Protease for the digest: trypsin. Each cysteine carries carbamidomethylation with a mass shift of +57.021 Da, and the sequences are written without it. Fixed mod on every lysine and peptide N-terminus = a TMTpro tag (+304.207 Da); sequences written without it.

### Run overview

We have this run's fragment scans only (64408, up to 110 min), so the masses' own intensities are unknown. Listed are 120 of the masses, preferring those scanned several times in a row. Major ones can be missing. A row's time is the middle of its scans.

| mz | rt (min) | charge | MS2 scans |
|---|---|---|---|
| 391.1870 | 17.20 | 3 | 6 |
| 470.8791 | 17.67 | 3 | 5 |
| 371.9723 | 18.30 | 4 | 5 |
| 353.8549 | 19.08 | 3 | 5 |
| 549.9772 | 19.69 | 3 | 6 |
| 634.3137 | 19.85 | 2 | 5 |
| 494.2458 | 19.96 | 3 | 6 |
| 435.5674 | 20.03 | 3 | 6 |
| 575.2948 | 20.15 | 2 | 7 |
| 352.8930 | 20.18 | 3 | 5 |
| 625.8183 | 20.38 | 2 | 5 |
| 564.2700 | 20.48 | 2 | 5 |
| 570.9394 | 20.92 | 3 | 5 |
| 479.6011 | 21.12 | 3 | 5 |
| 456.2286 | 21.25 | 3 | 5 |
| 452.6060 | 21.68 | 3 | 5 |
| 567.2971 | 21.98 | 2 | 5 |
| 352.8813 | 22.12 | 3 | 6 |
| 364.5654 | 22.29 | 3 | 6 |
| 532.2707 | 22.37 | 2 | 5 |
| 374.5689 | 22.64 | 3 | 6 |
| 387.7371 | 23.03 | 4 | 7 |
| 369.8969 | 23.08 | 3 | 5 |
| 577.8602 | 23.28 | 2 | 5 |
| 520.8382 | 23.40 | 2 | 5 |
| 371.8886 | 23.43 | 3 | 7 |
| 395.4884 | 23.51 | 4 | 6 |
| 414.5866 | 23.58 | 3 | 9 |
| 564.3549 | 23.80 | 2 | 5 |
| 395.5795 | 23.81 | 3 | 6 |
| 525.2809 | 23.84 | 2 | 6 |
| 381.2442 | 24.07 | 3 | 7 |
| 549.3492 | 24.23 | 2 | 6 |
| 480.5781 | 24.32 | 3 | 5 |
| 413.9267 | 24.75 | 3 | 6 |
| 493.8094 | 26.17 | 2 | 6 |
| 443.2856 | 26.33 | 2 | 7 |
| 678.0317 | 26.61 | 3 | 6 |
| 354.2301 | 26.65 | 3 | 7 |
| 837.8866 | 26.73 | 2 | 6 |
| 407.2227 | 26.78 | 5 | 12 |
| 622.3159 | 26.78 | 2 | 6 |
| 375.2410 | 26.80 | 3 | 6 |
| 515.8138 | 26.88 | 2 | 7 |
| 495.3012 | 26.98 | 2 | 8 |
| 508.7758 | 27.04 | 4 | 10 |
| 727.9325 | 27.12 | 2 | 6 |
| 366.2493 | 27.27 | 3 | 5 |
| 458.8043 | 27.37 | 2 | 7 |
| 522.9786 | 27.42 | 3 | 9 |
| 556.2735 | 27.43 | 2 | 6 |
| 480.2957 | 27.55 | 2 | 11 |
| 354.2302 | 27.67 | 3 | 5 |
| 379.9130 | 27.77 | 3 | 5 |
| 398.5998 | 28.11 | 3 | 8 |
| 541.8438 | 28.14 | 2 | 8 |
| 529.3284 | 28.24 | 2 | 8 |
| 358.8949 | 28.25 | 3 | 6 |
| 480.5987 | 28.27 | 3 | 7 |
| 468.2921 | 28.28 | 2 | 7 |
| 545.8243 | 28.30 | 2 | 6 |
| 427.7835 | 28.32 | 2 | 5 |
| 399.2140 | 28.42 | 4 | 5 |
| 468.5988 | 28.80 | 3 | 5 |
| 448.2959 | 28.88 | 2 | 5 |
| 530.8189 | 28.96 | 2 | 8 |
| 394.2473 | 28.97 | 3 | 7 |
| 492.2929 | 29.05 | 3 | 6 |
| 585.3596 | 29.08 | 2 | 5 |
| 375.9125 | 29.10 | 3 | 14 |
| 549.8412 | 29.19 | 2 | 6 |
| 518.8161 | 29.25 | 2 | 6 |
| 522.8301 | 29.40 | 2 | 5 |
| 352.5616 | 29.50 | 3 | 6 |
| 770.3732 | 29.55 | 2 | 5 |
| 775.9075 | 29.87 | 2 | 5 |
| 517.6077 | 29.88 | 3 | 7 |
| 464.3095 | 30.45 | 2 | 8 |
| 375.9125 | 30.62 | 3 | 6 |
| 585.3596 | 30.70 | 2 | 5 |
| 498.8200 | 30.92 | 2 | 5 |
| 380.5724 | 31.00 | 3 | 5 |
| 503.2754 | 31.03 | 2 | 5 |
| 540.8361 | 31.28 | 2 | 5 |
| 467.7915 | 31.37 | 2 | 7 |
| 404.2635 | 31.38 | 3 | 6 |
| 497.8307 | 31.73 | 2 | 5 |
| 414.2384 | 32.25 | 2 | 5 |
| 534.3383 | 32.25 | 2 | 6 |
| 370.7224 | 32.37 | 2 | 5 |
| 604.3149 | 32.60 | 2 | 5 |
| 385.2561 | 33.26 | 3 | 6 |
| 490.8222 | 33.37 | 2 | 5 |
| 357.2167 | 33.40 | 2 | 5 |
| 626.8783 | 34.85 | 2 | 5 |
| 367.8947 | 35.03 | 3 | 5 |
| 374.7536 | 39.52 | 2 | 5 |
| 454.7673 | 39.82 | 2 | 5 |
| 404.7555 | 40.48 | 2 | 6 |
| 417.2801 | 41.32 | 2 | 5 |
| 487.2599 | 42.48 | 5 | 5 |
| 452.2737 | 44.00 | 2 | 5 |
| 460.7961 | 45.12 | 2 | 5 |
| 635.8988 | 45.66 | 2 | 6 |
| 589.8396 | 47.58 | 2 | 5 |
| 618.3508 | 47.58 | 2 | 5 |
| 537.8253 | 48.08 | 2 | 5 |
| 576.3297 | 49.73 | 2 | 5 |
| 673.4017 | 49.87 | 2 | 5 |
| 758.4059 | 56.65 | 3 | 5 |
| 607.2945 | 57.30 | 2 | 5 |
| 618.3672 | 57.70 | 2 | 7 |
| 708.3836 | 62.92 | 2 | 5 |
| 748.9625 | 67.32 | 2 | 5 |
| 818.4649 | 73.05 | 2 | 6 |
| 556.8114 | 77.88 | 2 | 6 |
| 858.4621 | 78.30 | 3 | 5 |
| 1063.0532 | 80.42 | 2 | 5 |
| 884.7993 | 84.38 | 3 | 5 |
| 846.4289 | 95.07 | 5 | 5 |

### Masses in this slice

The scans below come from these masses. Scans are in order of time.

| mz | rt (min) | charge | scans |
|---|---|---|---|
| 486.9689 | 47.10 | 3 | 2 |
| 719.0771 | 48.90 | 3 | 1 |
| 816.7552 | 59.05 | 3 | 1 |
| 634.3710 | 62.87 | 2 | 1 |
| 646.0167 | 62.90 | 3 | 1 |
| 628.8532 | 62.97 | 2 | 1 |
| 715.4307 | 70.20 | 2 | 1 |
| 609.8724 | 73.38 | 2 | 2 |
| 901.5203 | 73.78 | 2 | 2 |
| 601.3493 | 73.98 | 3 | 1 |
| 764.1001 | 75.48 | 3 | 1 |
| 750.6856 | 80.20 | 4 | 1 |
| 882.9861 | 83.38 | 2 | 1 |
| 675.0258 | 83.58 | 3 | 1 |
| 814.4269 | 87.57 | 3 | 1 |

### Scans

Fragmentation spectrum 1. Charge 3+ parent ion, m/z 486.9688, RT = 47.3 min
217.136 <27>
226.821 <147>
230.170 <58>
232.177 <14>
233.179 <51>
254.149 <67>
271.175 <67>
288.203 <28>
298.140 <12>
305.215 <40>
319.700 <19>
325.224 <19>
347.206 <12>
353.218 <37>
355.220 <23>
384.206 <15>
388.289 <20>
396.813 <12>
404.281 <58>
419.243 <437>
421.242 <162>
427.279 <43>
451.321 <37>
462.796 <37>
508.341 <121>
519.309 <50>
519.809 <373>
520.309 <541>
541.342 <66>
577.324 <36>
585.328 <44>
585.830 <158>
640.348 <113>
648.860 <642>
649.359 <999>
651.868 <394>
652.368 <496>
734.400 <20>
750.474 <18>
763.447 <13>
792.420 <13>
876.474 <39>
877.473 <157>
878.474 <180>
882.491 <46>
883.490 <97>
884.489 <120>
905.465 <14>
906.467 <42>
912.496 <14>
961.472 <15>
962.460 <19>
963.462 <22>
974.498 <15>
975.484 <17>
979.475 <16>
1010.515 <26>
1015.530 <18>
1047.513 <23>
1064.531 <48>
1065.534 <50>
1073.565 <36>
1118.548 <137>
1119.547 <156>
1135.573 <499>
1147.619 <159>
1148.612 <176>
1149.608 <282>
Interpreted peaks: y(1) (451.32) | y(2) (508.34) | y(4) (750.47) | b(1) (404.28) | b(2) (541.34) | b(2)^2 (271.18) | b(3)^2 (319.70) | b(4)^2 (355.22) | y(7)-H2O^2 (519.31) | cleaved tag (305.22)
Assignment: VHPAELGK
Estimated probability: 90%
Competing matches: nothing close

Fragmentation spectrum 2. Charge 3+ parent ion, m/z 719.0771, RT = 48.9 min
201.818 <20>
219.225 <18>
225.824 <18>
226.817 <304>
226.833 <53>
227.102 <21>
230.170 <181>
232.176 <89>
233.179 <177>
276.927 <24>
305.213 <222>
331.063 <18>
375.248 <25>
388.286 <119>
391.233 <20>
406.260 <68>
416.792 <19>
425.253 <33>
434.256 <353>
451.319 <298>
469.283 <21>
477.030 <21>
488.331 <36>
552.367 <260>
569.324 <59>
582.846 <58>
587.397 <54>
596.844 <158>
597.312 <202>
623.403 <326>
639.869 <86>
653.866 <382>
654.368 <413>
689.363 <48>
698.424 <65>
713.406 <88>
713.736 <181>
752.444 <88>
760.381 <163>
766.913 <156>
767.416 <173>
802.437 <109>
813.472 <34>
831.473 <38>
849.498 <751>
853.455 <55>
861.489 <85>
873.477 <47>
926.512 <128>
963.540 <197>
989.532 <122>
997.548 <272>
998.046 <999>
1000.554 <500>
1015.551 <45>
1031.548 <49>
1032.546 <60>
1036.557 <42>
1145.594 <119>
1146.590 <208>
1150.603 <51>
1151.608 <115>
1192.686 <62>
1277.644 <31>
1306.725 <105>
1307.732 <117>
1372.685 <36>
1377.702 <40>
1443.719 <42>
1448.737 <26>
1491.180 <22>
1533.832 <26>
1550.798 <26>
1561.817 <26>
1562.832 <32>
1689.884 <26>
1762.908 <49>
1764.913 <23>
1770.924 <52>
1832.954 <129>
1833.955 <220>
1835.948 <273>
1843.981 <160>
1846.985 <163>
Interpreted peaks: y(1) (451.32) | y(2) (552.37) | y(3) (623.40) | y(4) (752.44) | y(5) (849.50) | y(5)^2 (425.25) | y(6) (963.54) | y(7)^2 (698.42) | y(9)^2 (861.49) | b(1) (434.26) | b(3) (760.38) | b(4) (1192.69) | b(4)^2 (596.84) | b(5) (1306.73) | b(5)^2 (653.87) | b(7)^2 (766.91) | b(8)^2 (802.44) | a(1) (406.26) | a(2) (569.32) | precursor-NH3^3 (713.41) | int(YYKN) (873.48) | cleaved tag (305.21) | b(5)^2 iso1 (654.37) | precursor-NH3^3 iso1 (713.74) | b(7)^2 iso1 (767.42) | b(5) iso1 (1307.73)
Assignment: EYYKNPEATK
Estimated probability: 99%
Competing matches: nothing close

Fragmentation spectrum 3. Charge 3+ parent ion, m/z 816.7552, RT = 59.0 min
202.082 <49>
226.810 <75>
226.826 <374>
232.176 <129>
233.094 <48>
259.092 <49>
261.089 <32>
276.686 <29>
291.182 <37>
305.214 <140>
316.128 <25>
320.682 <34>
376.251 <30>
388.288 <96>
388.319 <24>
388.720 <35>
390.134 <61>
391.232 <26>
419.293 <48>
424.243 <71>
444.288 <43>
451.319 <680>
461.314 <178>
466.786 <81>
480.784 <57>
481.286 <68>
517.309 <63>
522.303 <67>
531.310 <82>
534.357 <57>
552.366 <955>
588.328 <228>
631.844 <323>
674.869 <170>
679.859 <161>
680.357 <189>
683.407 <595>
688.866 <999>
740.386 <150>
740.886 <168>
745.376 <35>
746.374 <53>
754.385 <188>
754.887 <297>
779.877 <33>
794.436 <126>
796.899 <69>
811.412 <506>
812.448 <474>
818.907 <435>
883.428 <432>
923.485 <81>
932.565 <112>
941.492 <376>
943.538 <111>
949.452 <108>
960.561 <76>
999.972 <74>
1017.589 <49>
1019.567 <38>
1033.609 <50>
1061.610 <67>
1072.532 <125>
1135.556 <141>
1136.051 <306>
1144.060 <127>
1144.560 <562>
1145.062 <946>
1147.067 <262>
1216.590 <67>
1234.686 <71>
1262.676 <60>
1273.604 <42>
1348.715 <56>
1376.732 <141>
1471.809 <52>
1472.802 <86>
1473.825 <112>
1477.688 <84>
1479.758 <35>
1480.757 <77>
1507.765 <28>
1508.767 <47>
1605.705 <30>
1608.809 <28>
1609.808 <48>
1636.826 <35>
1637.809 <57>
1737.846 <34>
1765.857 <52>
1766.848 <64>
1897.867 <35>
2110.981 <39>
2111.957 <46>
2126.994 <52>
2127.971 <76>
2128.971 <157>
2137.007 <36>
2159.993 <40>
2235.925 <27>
Interpreted peaks: y(1) (451.32) | y(2) (552.37) | y(2)^2 (276.69) | y(3) (683.41) | y(4) (812.45) | y(5) (941.49) | y(6) (1072.53) | y(8) (1273.60) | b(1) (461.31) | b(5)^2 (424.24) | b(6) (960.56) | b(6)^2 (480.78) | b(7) (1061.61) | b(7)^2 (531.31) | b(8)^2 (588.33) | b(9) (1262.68) | b(9)^2 (631.84) | b(10) (1376.73) | b(10)^2 (688.87) | b(11) (1507.77) | b(11)^2 (754.39) | b(12)^2 (818.91) | b(13) (1765.86) | b(13)^2 (883.43) | y(2)-H2O (534.36) | y(4)-H2O (794.44) | y(5)-H2O (923.49) | b(6)-NH3 (943.54) | b(7)-H2O^2 (522.30) | b(10)-H2O^2 (679.86) | b(10)-NH3^2 (680.36) | b(11)-H2O^2 (745.38) | a(6) (932.57) | a(7) (1033.61) | a(9) (1234.69) | a(13) (1737.85) | int(NS) (202.08) | int(MT) (233.09) | int(EE) (259.09) | int(ME) (261.09) | int(MEE) (390.13) | cleaved tag (305.21) | b(6)^2 iso1 (481.29) | b(11)^2 iso1 (754.89) | b(11) iso1 (1508.77) | b(13) iso1 (1766.85)
Assignment: RPTGMLTNSNMEEMTK
Estimated probability: 99%
Competing matches: nothing close

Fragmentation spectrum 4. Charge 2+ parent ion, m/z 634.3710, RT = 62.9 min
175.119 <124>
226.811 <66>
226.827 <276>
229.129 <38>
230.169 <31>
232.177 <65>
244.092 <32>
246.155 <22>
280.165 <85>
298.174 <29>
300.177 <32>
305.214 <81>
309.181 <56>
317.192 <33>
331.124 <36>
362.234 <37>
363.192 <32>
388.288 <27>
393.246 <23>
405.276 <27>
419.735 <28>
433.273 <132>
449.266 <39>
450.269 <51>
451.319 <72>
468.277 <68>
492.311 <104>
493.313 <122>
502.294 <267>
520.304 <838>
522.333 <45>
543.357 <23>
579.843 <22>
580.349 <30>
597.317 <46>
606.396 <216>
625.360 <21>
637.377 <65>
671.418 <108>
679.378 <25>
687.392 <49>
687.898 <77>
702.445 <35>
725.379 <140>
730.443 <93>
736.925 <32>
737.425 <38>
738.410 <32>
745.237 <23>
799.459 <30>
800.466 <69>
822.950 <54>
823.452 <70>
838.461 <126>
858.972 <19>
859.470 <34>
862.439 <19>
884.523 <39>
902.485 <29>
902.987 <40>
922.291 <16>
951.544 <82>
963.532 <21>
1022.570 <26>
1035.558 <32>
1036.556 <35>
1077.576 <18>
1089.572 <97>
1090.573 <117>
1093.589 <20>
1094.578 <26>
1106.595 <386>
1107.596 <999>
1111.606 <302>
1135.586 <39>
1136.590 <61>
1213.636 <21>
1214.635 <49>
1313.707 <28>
Interpreted peaks: y(1) (175.12) | y(2) (246.16) | y(3) (317.19) | y(5) (543.36) | y(6) (671.42) | y(7) (800.47) | b(1) (468.28) | b(2) (597.32) | b(3) (725.38) | b(4) (838.46) | b(5) (951.54) | b(6) (1022.57) | y(2)-NH3 (229.13) | precursor-H2O^2 (625.36) | cleaved tag (305.21)
Assignment: YEQLLAAR
Estimated probability: 90%
Competing matches: nothing close

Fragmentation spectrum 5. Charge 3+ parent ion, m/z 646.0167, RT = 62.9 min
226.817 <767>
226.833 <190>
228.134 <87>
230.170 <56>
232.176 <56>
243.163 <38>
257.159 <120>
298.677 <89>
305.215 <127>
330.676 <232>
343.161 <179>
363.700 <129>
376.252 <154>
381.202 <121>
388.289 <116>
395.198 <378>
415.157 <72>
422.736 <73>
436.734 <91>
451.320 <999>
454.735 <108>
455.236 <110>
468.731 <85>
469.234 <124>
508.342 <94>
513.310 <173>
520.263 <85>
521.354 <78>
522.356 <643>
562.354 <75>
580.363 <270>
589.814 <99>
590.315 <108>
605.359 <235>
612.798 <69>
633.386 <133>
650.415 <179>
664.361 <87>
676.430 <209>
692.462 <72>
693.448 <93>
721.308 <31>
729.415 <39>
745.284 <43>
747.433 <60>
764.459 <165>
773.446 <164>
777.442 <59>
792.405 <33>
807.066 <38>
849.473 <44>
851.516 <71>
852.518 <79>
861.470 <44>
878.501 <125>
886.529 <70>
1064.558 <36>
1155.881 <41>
Interpreted peaks: nothing assigned
Assignment: no peptide assigned

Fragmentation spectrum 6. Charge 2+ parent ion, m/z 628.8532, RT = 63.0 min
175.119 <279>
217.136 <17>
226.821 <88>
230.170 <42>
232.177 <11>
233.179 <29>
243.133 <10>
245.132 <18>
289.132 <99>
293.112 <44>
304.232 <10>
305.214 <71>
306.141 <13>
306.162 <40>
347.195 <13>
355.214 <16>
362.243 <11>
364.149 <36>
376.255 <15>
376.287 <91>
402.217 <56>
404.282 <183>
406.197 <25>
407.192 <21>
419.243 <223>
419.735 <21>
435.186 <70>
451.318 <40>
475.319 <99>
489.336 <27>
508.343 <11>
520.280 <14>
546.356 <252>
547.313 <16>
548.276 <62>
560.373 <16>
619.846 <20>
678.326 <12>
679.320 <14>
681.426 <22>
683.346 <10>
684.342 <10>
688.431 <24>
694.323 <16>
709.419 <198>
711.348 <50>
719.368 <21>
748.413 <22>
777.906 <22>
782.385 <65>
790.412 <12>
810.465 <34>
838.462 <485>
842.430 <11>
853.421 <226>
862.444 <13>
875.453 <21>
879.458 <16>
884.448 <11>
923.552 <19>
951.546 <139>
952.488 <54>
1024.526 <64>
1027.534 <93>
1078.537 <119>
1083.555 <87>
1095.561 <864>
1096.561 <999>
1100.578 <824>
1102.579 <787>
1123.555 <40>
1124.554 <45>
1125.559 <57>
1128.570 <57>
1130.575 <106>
Interpreted peaks: y(1) (175.12) | y(2) (306.16) | y(3) (419.24) | y(5) (711.35) | y(6) (782.39) | y(7) (853.42) | b(1) (404.28) | b(2) (475.32) | b(3) (546.36) | b(4) (709.42) | b(5) (838.46) | b(6) (951.55) | y(2)-NH3 (289.13) | y(3)-NH3 (402.22) | y(5)-NH3 (694.32) | a(1) (376.29) | a(4) (681.43) | a(5) (810.47) | a(6) (923.55) | precursor-H2O^2 (619.85) | int(AYE) (364.15) | int(YEI) (406.20) | int(AAYE) (435.19) | cleaved tag (305.21)
Assignment: VAAYEIMR
Estimated probability: 99%
Competing matches: nothing close

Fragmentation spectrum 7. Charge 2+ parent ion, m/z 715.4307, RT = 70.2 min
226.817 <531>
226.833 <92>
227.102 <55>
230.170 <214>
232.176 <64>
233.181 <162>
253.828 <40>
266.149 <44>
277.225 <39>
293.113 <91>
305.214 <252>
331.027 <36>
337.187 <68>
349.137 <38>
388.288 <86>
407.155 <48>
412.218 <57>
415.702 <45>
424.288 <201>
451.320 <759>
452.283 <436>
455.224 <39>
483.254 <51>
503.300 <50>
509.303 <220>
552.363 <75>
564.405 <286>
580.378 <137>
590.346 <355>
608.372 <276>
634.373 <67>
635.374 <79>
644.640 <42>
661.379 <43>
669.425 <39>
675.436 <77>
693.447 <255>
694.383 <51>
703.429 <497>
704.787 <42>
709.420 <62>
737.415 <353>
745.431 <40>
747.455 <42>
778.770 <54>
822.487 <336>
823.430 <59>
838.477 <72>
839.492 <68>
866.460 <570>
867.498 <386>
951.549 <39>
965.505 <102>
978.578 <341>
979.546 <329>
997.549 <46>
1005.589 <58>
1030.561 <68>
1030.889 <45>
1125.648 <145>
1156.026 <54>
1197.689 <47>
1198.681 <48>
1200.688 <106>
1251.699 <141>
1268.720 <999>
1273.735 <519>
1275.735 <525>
Interpreted peaks: y(1) (451.32) | y(2) (564.41) | y(3) (693.45) | y(4) (822.49) | y(6) (978.58) | b(1) (452.28) | b(2) (509.30) | b(3) (608.37) | b(4) (737.42) | b(5) (866.46) | b(6) (979.55) | y(3)-H2O (675.44) | a(1) (424.29) | a(3) (580.38) | a(4) (709.42) | a(6) (951.55) | cleaved tag (305.21)
Assignment: FGVEELK
Estimated probability: 99%
Competing matches: nothing close

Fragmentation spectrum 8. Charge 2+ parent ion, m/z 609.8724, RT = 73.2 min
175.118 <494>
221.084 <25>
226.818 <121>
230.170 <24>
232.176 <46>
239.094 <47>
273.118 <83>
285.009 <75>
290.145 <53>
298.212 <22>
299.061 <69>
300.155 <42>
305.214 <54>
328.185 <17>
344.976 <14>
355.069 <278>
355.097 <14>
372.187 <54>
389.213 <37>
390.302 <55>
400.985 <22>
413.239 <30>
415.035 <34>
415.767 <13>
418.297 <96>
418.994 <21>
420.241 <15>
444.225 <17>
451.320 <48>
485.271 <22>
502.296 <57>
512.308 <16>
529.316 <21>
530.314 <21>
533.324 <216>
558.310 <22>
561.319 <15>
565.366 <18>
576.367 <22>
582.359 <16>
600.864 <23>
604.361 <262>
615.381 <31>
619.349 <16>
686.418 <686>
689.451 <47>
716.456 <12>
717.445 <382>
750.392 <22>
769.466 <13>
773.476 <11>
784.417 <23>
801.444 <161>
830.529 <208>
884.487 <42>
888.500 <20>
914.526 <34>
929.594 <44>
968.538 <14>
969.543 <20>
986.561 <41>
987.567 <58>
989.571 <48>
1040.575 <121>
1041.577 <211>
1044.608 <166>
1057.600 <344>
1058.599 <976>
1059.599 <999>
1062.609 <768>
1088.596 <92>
Interpreted peaks: y(1) (175.12) | y(2) (290.15) | y(3) (389.21) | y(4) (502.30) | y(5) (615.38) | y(6) (686.42) | y(7) (801.44) | b(1) (418.30) | b(2) (533.32) | b(3) (604.36) | b(4) (717.45) | b(5) (830.53) | b(6) (929.59) | y(2)-NH3 (273.12) | y(3)-NH3 (372.19) | y(4)-NH3 (485.27) | y(7)-NH3 (784.42) | a(1) (390.30) | a(3) (576.37) | a(4) (689.45) | precursor-H2O^2 (600.86) | int(AIL) (298.21) | int(DAI) (300.16) | int(LVD) (328.19) | int(DAIL) (413.24) | cleaved tag (305.21)
Assignment: IDAILVDR
Estimated probability: 99%
Competing matches: nothing close

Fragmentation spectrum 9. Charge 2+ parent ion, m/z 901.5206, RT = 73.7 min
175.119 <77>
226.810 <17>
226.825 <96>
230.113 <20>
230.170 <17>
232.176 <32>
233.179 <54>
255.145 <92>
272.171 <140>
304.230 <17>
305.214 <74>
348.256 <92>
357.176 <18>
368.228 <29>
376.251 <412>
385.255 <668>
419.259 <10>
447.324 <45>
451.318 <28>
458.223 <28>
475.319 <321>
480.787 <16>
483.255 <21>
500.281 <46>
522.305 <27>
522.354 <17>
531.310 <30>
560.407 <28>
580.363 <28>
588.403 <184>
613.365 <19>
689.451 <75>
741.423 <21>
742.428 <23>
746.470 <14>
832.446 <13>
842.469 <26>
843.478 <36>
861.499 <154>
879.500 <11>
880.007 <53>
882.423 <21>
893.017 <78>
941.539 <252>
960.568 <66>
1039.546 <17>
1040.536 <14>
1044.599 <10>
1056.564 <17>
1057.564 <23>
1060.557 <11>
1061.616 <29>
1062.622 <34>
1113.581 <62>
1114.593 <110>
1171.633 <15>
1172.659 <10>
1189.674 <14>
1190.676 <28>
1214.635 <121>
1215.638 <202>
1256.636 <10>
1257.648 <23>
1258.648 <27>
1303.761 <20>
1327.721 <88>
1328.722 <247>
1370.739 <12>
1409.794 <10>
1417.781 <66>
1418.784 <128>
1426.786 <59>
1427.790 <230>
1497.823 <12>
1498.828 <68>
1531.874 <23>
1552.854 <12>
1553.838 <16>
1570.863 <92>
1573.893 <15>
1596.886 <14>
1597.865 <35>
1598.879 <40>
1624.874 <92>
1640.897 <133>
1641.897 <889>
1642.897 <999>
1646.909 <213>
Interpreted peaks: y(1) (175.12) | y(2) (272.17) | y(3) (385.26) | y(4) (500.28) | y(5) (613.37) | y(6) (741.42) | y(7) (842.47) | y(8) (941.54) | y(9) (1056.56) | y(10) (1113.58) | y(11) (1214.64) | y(12) (1327.72) | y(13) (1426.79) | b(1) (376.25) | b(2) (475.32) | b(3) (588.40) | b(4) (689.45) | b(5) (746.47) | b(6) (861.50) | b(7) (960.57) | b(8) (1061.62) | b(9) (1189.67) | b(11) (1417.78) | y(2)-NH3 (255.15) | y(3)-NH3 (368.23) | y(4)-NH3 (483.26) | y(9)-NH3 (1039.55) | a(1) (348.26) | a(2) (447.32) | a(3) (560.41) | int(TQ) (230.11) | int(QID) (357.18) | int(TQID) (458.22) | cleaved tag (305.21) | b(8) iso1 (1062.62)
Assignment: AVITGDVTQIDLPR
Estimated probability: 99%
Competing matches: nothing close

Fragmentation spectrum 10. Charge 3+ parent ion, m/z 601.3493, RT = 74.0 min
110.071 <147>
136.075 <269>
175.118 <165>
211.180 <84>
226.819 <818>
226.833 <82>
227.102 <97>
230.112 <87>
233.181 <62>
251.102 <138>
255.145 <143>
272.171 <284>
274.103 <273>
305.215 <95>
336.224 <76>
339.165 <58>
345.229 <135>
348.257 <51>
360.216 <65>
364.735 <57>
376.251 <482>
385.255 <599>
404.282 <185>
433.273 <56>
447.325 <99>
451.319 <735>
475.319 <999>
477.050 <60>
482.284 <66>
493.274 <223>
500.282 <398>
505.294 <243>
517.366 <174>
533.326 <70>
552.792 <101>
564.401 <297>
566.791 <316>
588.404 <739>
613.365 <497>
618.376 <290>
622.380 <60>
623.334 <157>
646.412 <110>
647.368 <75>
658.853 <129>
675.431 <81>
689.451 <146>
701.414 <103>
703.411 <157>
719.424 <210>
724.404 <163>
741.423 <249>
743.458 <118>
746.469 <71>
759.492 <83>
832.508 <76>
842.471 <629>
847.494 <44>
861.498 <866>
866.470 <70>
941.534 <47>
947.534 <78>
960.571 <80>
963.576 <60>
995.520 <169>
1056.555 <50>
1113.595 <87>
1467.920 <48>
The same neutral mass as scan 9, at another charge and at about the same time. Recurring here: scan 9's y(2), y(3), y(4), y(5), y(6), y(7), y(8) and y(10).
Interpreted peaks: y(1) (175.12) | y(2) (272.17) | y(3) (385.26) | y(4) (500.28) | y(5) (613.37) | y(6) (741.42) | y(7) (842.47) | y(8) (941.53) | y(10) (1113.60) | b(1) (376.25) | b(2) (475.32) | b(3) (588.40) | b(4) (689.45) | b(5) (746.47) | b(6) (861.50) | b(7) (960.57) | y(2)-NH3 (255.15) | y(6)-NH3 (724.40) | a(1) (348.26) | a(2) (447.33) | int(TQ) (230.11) | int(TGD) (274.10) | cleaved tag (305.22)
Assignment: AVITGDVTQIDLPR
Estimated probability: 99%
Competing matches: nothing close

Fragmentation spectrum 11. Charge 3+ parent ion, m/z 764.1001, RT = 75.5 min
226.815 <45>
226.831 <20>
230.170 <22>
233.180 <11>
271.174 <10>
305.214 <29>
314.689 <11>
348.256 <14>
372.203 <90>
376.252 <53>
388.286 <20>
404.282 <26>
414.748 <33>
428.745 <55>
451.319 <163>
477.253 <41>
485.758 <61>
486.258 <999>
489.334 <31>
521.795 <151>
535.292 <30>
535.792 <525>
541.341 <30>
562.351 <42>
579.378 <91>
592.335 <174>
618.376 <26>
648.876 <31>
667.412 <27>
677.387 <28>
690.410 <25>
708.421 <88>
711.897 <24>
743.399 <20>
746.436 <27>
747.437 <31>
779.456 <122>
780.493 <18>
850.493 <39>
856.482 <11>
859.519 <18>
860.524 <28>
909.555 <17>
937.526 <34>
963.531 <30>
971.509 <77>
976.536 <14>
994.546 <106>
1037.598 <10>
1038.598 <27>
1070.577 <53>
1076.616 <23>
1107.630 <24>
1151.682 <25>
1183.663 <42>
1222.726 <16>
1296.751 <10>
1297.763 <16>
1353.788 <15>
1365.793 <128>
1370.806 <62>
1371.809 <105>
Interpreted peaks: y(1) (451.32) | y(2) (579.38) | y(3) (708.42) | y(4) (779.46) | y(5) (850.49) | y(6) (937.53) | y(7) (994.55) | y(8) (1107.63) | b(1) (404.28) | b(2) (541.34) | b(2)^2 (271.17) | b(3)^2 (314.69) | b(4) (743.40) | b(4)^2 (372.20) | b(5) (856.48) | b(5)^2 (428.75) | b(6) (971.51) | b(6)^2 (486.26) | b(7) (1070.58) | b(7)^2 (535.79) | b(8) (1183.66) | b(8)^2 (592.34) | b(9) (1296.75) | b(9)^2 (648.88) | b(10)^2 (677.39) | y(2)-NH3 (562.35) | y(3)-H2O (690.41) | y(7)-H2O (976.54) | b(6)-H2O^2 (477.25) | b(11)-H2O^2 (711.90) | cleaved tag (305.21) | b(9) iso1 (1297.76)
Assignment: VHSDLDVLLGSAAEQK
Estimated probability: 99%
Competing matches: nothing close

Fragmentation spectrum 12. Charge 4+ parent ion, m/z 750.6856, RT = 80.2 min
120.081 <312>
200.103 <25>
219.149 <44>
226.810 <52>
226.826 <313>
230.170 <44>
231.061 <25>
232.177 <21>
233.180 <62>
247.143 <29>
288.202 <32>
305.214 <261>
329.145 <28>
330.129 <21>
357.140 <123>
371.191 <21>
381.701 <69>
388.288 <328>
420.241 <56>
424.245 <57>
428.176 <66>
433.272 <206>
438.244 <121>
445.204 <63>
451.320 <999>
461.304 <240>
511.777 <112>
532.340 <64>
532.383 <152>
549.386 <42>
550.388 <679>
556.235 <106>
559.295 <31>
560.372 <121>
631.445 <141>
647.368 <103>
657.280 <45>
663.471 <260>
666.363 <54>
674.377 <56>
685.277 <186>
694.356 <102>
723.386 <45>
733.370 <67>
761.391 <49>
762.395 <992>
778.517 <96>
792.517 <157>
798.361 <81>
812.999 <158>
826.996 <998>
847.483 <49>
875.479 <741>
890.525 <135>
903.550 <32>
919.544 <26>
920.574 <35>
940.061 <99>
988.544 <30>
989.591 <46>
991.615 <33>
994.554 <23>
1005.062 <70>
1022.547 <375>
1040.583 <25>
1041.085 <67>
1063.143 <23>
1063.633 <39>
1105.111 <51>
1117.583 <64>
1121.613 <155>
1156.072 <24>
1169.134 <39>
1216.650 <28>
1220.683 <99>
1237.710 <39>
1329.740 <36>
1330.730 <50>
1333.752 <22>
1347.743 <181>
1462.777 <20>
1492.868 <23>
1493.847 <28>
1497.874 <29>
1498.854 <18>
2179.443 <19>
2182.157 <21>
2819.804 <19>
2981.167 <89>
Interpreted peaks: y(1) (451.32) | y(2) (550.39) | y(3) (663.47) | y(4) (792.52) | y(5) (920.57) | y(6) (991.62) | y(10) (1347.74) | y(10)^2 (674.38) | y(11)^2 (890.53) | y(12)^2 (940.06) | y(13)^2 (989.59) | b(1) (433.27) | b(2) (532.34) | b(3) (647.37) | b(4) (762.40) | b(5) (875.48) | b(6) (1022.55) | b(7) (1121.61) | b(8) (1220.68) | b(9)^2 (827.00) | b(13)^2 (1005.06) | b(14)^2 (1040.58) | b(16)^2 (1169.13) | y(5)-NH3 (903.55) | y(10)-H2O (1329.74) | a(5) (847.48) | a(6) (994.55) | int(AQ) (200.10) | int(FV-CO) (219.15) | int(DD) (231.06) | int(FV) (247.14) | int(AQE) (329.15) | int(VDD) (330.13) | int(PSGD) (357.14) | int(QEL) (371.19) | int(PSGDA) (428.18) | int(PSGDAQ) (556.24) | int(VVK) (631.45) | int(FVVK) (778.52) | imm. F (120.08) | cleaved tag (305.21)
Assignment: QVDDIFVVKPSGDAQELVK
Estimated probability: 99%
Competing matches: nothing close

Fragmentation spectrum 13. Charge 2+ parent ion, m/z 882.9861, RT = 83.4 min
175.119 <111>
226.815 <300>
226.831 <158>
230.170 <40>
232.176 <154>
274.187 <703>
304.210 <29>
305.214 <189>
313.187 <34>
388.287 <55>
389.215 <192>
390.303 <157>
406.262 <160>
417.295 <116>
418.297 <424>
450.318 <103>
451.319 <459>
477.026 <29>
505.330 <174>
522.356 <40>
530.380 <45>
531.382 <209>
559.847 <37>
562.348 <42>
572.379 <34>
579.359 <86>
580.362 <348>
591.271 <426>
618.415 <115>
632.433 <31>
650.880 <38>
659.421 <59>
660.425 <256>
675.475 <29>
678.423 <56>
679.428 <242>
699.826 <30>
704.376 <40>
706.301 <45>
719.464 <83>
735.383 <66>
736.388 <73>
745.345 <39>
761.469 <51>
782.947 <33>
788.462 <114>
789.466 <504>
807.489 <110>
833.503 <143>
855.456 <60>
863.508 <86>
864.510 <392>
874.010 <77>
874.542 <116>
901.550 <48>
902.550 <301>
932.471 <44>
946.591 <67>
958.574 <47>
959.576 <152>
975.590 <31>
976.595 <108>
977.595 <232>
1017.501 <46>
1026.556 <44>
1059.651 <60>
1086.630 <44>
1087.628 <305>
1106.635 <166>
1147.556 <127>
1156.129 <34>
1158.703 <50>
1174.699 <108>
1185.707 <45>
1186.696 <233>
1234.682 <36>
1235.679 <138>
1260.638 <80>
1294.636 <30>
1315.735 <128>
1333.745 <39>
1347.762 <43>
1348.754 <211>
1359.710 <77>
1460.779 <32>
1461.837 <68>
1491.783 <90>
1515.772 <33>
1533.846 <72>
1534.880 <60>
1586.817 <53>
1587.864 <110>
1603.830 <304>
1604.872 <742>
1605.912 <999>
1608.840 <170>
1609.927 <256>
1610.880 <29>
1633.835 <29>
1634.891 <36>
Interpreted peaks: y(1) (175.12) | y(2) (274.19) | y(3) (389.22) | y(5) (591.27) | y(6) (706.30) | y(8) (932.47) | y(10) (1147.56) | y(11) (1260.64) | y(12) (1359.71) | b(1) (406.26) | b(2) (505.33) | b(3) (618.42) | b(4) (719.46) | b(5) (833.50) | b(6) (946.59) | b(8) (1174.70) | b(11) (1491.78) | cleaved tag (305.21)
Assignment: TVLTNLLDSDDVR
Estimated probability: 99%
Competing matches: nothing close

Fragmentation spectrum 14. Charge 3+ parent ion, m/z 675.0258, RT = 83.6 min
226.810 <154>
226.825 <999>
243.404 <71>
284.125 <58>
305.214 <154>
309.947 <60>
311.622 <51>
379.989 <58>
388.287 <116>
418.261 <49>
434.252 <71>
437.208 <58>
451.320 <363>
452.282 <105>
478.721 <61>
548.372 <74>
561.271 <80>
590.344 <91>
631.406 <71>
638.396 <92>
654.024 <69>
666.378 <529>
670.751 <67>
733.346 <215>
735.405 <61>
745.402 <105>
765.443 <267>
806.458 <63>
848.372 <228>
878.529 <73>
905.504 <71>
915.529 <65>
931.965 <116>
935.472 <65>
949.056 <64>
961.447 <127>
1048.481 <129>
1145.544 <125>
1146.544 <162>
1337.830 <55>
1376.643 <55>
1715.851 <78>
Interpreted peaks: y(7) (733.35) | y(8) (848.37) | y(9) (961.45) | y(10) (1048.48) | y(11) (1145.54) | b(1) (452.28) | b(3) (666.38) | b(4) (765.44) | b(5) (878.53) | cleaved tag (305.21) | y(11) iso1 (1146.54)
Assignment: FVDVLPSIN(+0.98)SGDEVAR
Estimated probability: 99%
Competing matches: nothing close

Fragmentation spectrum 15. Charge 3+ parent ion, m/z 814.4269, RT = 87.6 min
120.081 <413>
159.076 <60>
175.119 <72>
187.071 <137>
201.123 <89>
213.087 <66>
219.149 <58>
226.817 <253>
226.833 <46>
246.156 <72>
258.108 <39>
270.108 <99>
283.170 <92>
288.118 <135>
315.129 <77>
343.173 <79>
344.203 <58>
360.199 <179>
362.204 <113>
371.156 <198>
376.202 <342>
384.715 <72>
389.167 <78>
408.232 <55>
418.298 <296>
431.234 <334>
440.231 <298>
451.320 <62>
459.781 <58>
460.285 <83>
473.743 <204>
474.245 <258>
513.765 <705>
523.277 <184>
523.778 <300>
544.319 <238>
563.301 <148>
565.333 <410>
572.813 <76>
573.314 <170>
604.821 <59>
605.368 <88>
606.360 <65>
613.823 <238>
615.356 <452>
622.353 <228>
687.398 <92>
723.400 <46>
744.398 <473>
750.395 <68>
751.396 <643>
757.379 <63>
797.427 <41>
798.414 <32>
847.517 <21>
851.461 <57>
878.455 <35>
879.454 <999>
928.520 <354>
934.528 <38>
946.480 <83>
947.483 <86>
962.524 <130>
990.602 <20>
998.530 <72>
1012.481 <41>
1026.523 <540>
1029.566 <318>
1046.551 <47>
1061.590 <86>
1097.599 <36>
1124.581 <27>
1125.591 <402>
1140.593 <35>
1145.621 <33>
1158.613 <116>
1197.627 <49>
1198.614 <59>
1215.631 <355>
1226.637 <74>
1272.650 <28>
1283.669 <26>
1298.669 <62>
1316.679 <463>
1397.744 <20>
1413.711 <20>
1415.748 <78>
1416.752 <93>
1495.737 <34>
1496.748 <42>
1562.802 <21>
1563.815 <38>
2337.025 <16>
Interpreted peaks: y(1) (175.12) | y(2) (246.16) | y(3) (360.20) | y(4) (431.23) | y(5) (544.32) | y(6) (615.36) | y(7) (744.40) | y(9) (928.52) | y(10) (1029.57) | y(11) (1158.61) | y(12) (1215.63) | y(13) (1316.68) | y(14) (1415.75) | y(15) (1562.80) | y(19)^2 (1012.48) | b(1) (418.30) | b(2) (565.33) | b(3) (622.35) | b(4) (751.40) | b(5) (879.45) | b(6) (1026.52) | b(7) (1125.59) | b(8) (1226.64) | b(9) (1283.67) | y(3)-NH3 (343.17) | y(8)-H2O (797.43) | y(8)-NH3 (798.41) | y(11)-H2O (1140.59) | y(12)-H2O (1197.63) | y(12)-NH3 (1198.61) | y(13)-H2O (1298.67) | y(14)-H2O (1397.74) | b(4)-CH4SO (687.40) | b(6)-CH4SO (962.52) | b(7)-CH4SO (1061.59) | b(11)-H2O (1495.74) | a(4) (723.40) | a(5) (851.46) | a(6) (998.53) | a(7) (1097.60) | int(TG) (159.08) | int(GE) (187.07) | int(VT) (201.12) | int(EQ) (258.11) | int(TGE-H2O) (270.11) | int(TGE) (288.12) | int(GEQ) (315.13) | int(TGET) (389.17) | imm. F (120.08) | y(14) iso1 (1416.75) | b(11)-H2O iso1 (1496.75) | y(15) iso1 (1563.82)
Assignment: LM(+15.99)GEQFVTGETIAEALANAR
Estimated probability: 99%
Competing matches: nothing close

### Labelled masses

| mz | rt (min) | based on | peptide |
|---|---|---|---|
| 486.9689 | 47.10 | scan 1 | VHPAELGK |
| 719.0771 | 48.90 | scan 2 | EYYKNPEATK |
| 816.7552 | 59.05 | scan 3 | RPTGMLTNSNMEEMTK |
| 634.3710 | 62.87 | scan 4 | YEQLLAAR |
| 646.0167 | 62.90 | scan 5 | not assigned |
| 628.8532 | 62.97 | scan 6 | VAAYEIMR |
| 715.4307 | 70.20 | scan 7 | FGVEELK |
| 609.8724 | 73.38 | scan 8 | IDAILVDR |
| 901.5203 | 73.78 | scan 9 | AVITGDVTQIDLPR |
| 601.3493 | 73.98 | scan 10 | AVITGDVTQIDLPR |
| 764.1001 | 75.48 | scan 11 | VHSDLDVLLGSAAEQK |
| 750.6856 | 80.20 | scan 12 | QVDDIFVVKPSGDAQELVK |
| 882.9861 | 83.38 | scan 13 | TVLTNLLDSDDVR |
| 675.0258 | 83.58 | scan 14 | FVDVLPSIN(+0.98)SGDEVAR |
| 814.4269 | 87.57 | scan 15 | LM(+15.99)GEQFVTGETIAEALANAR |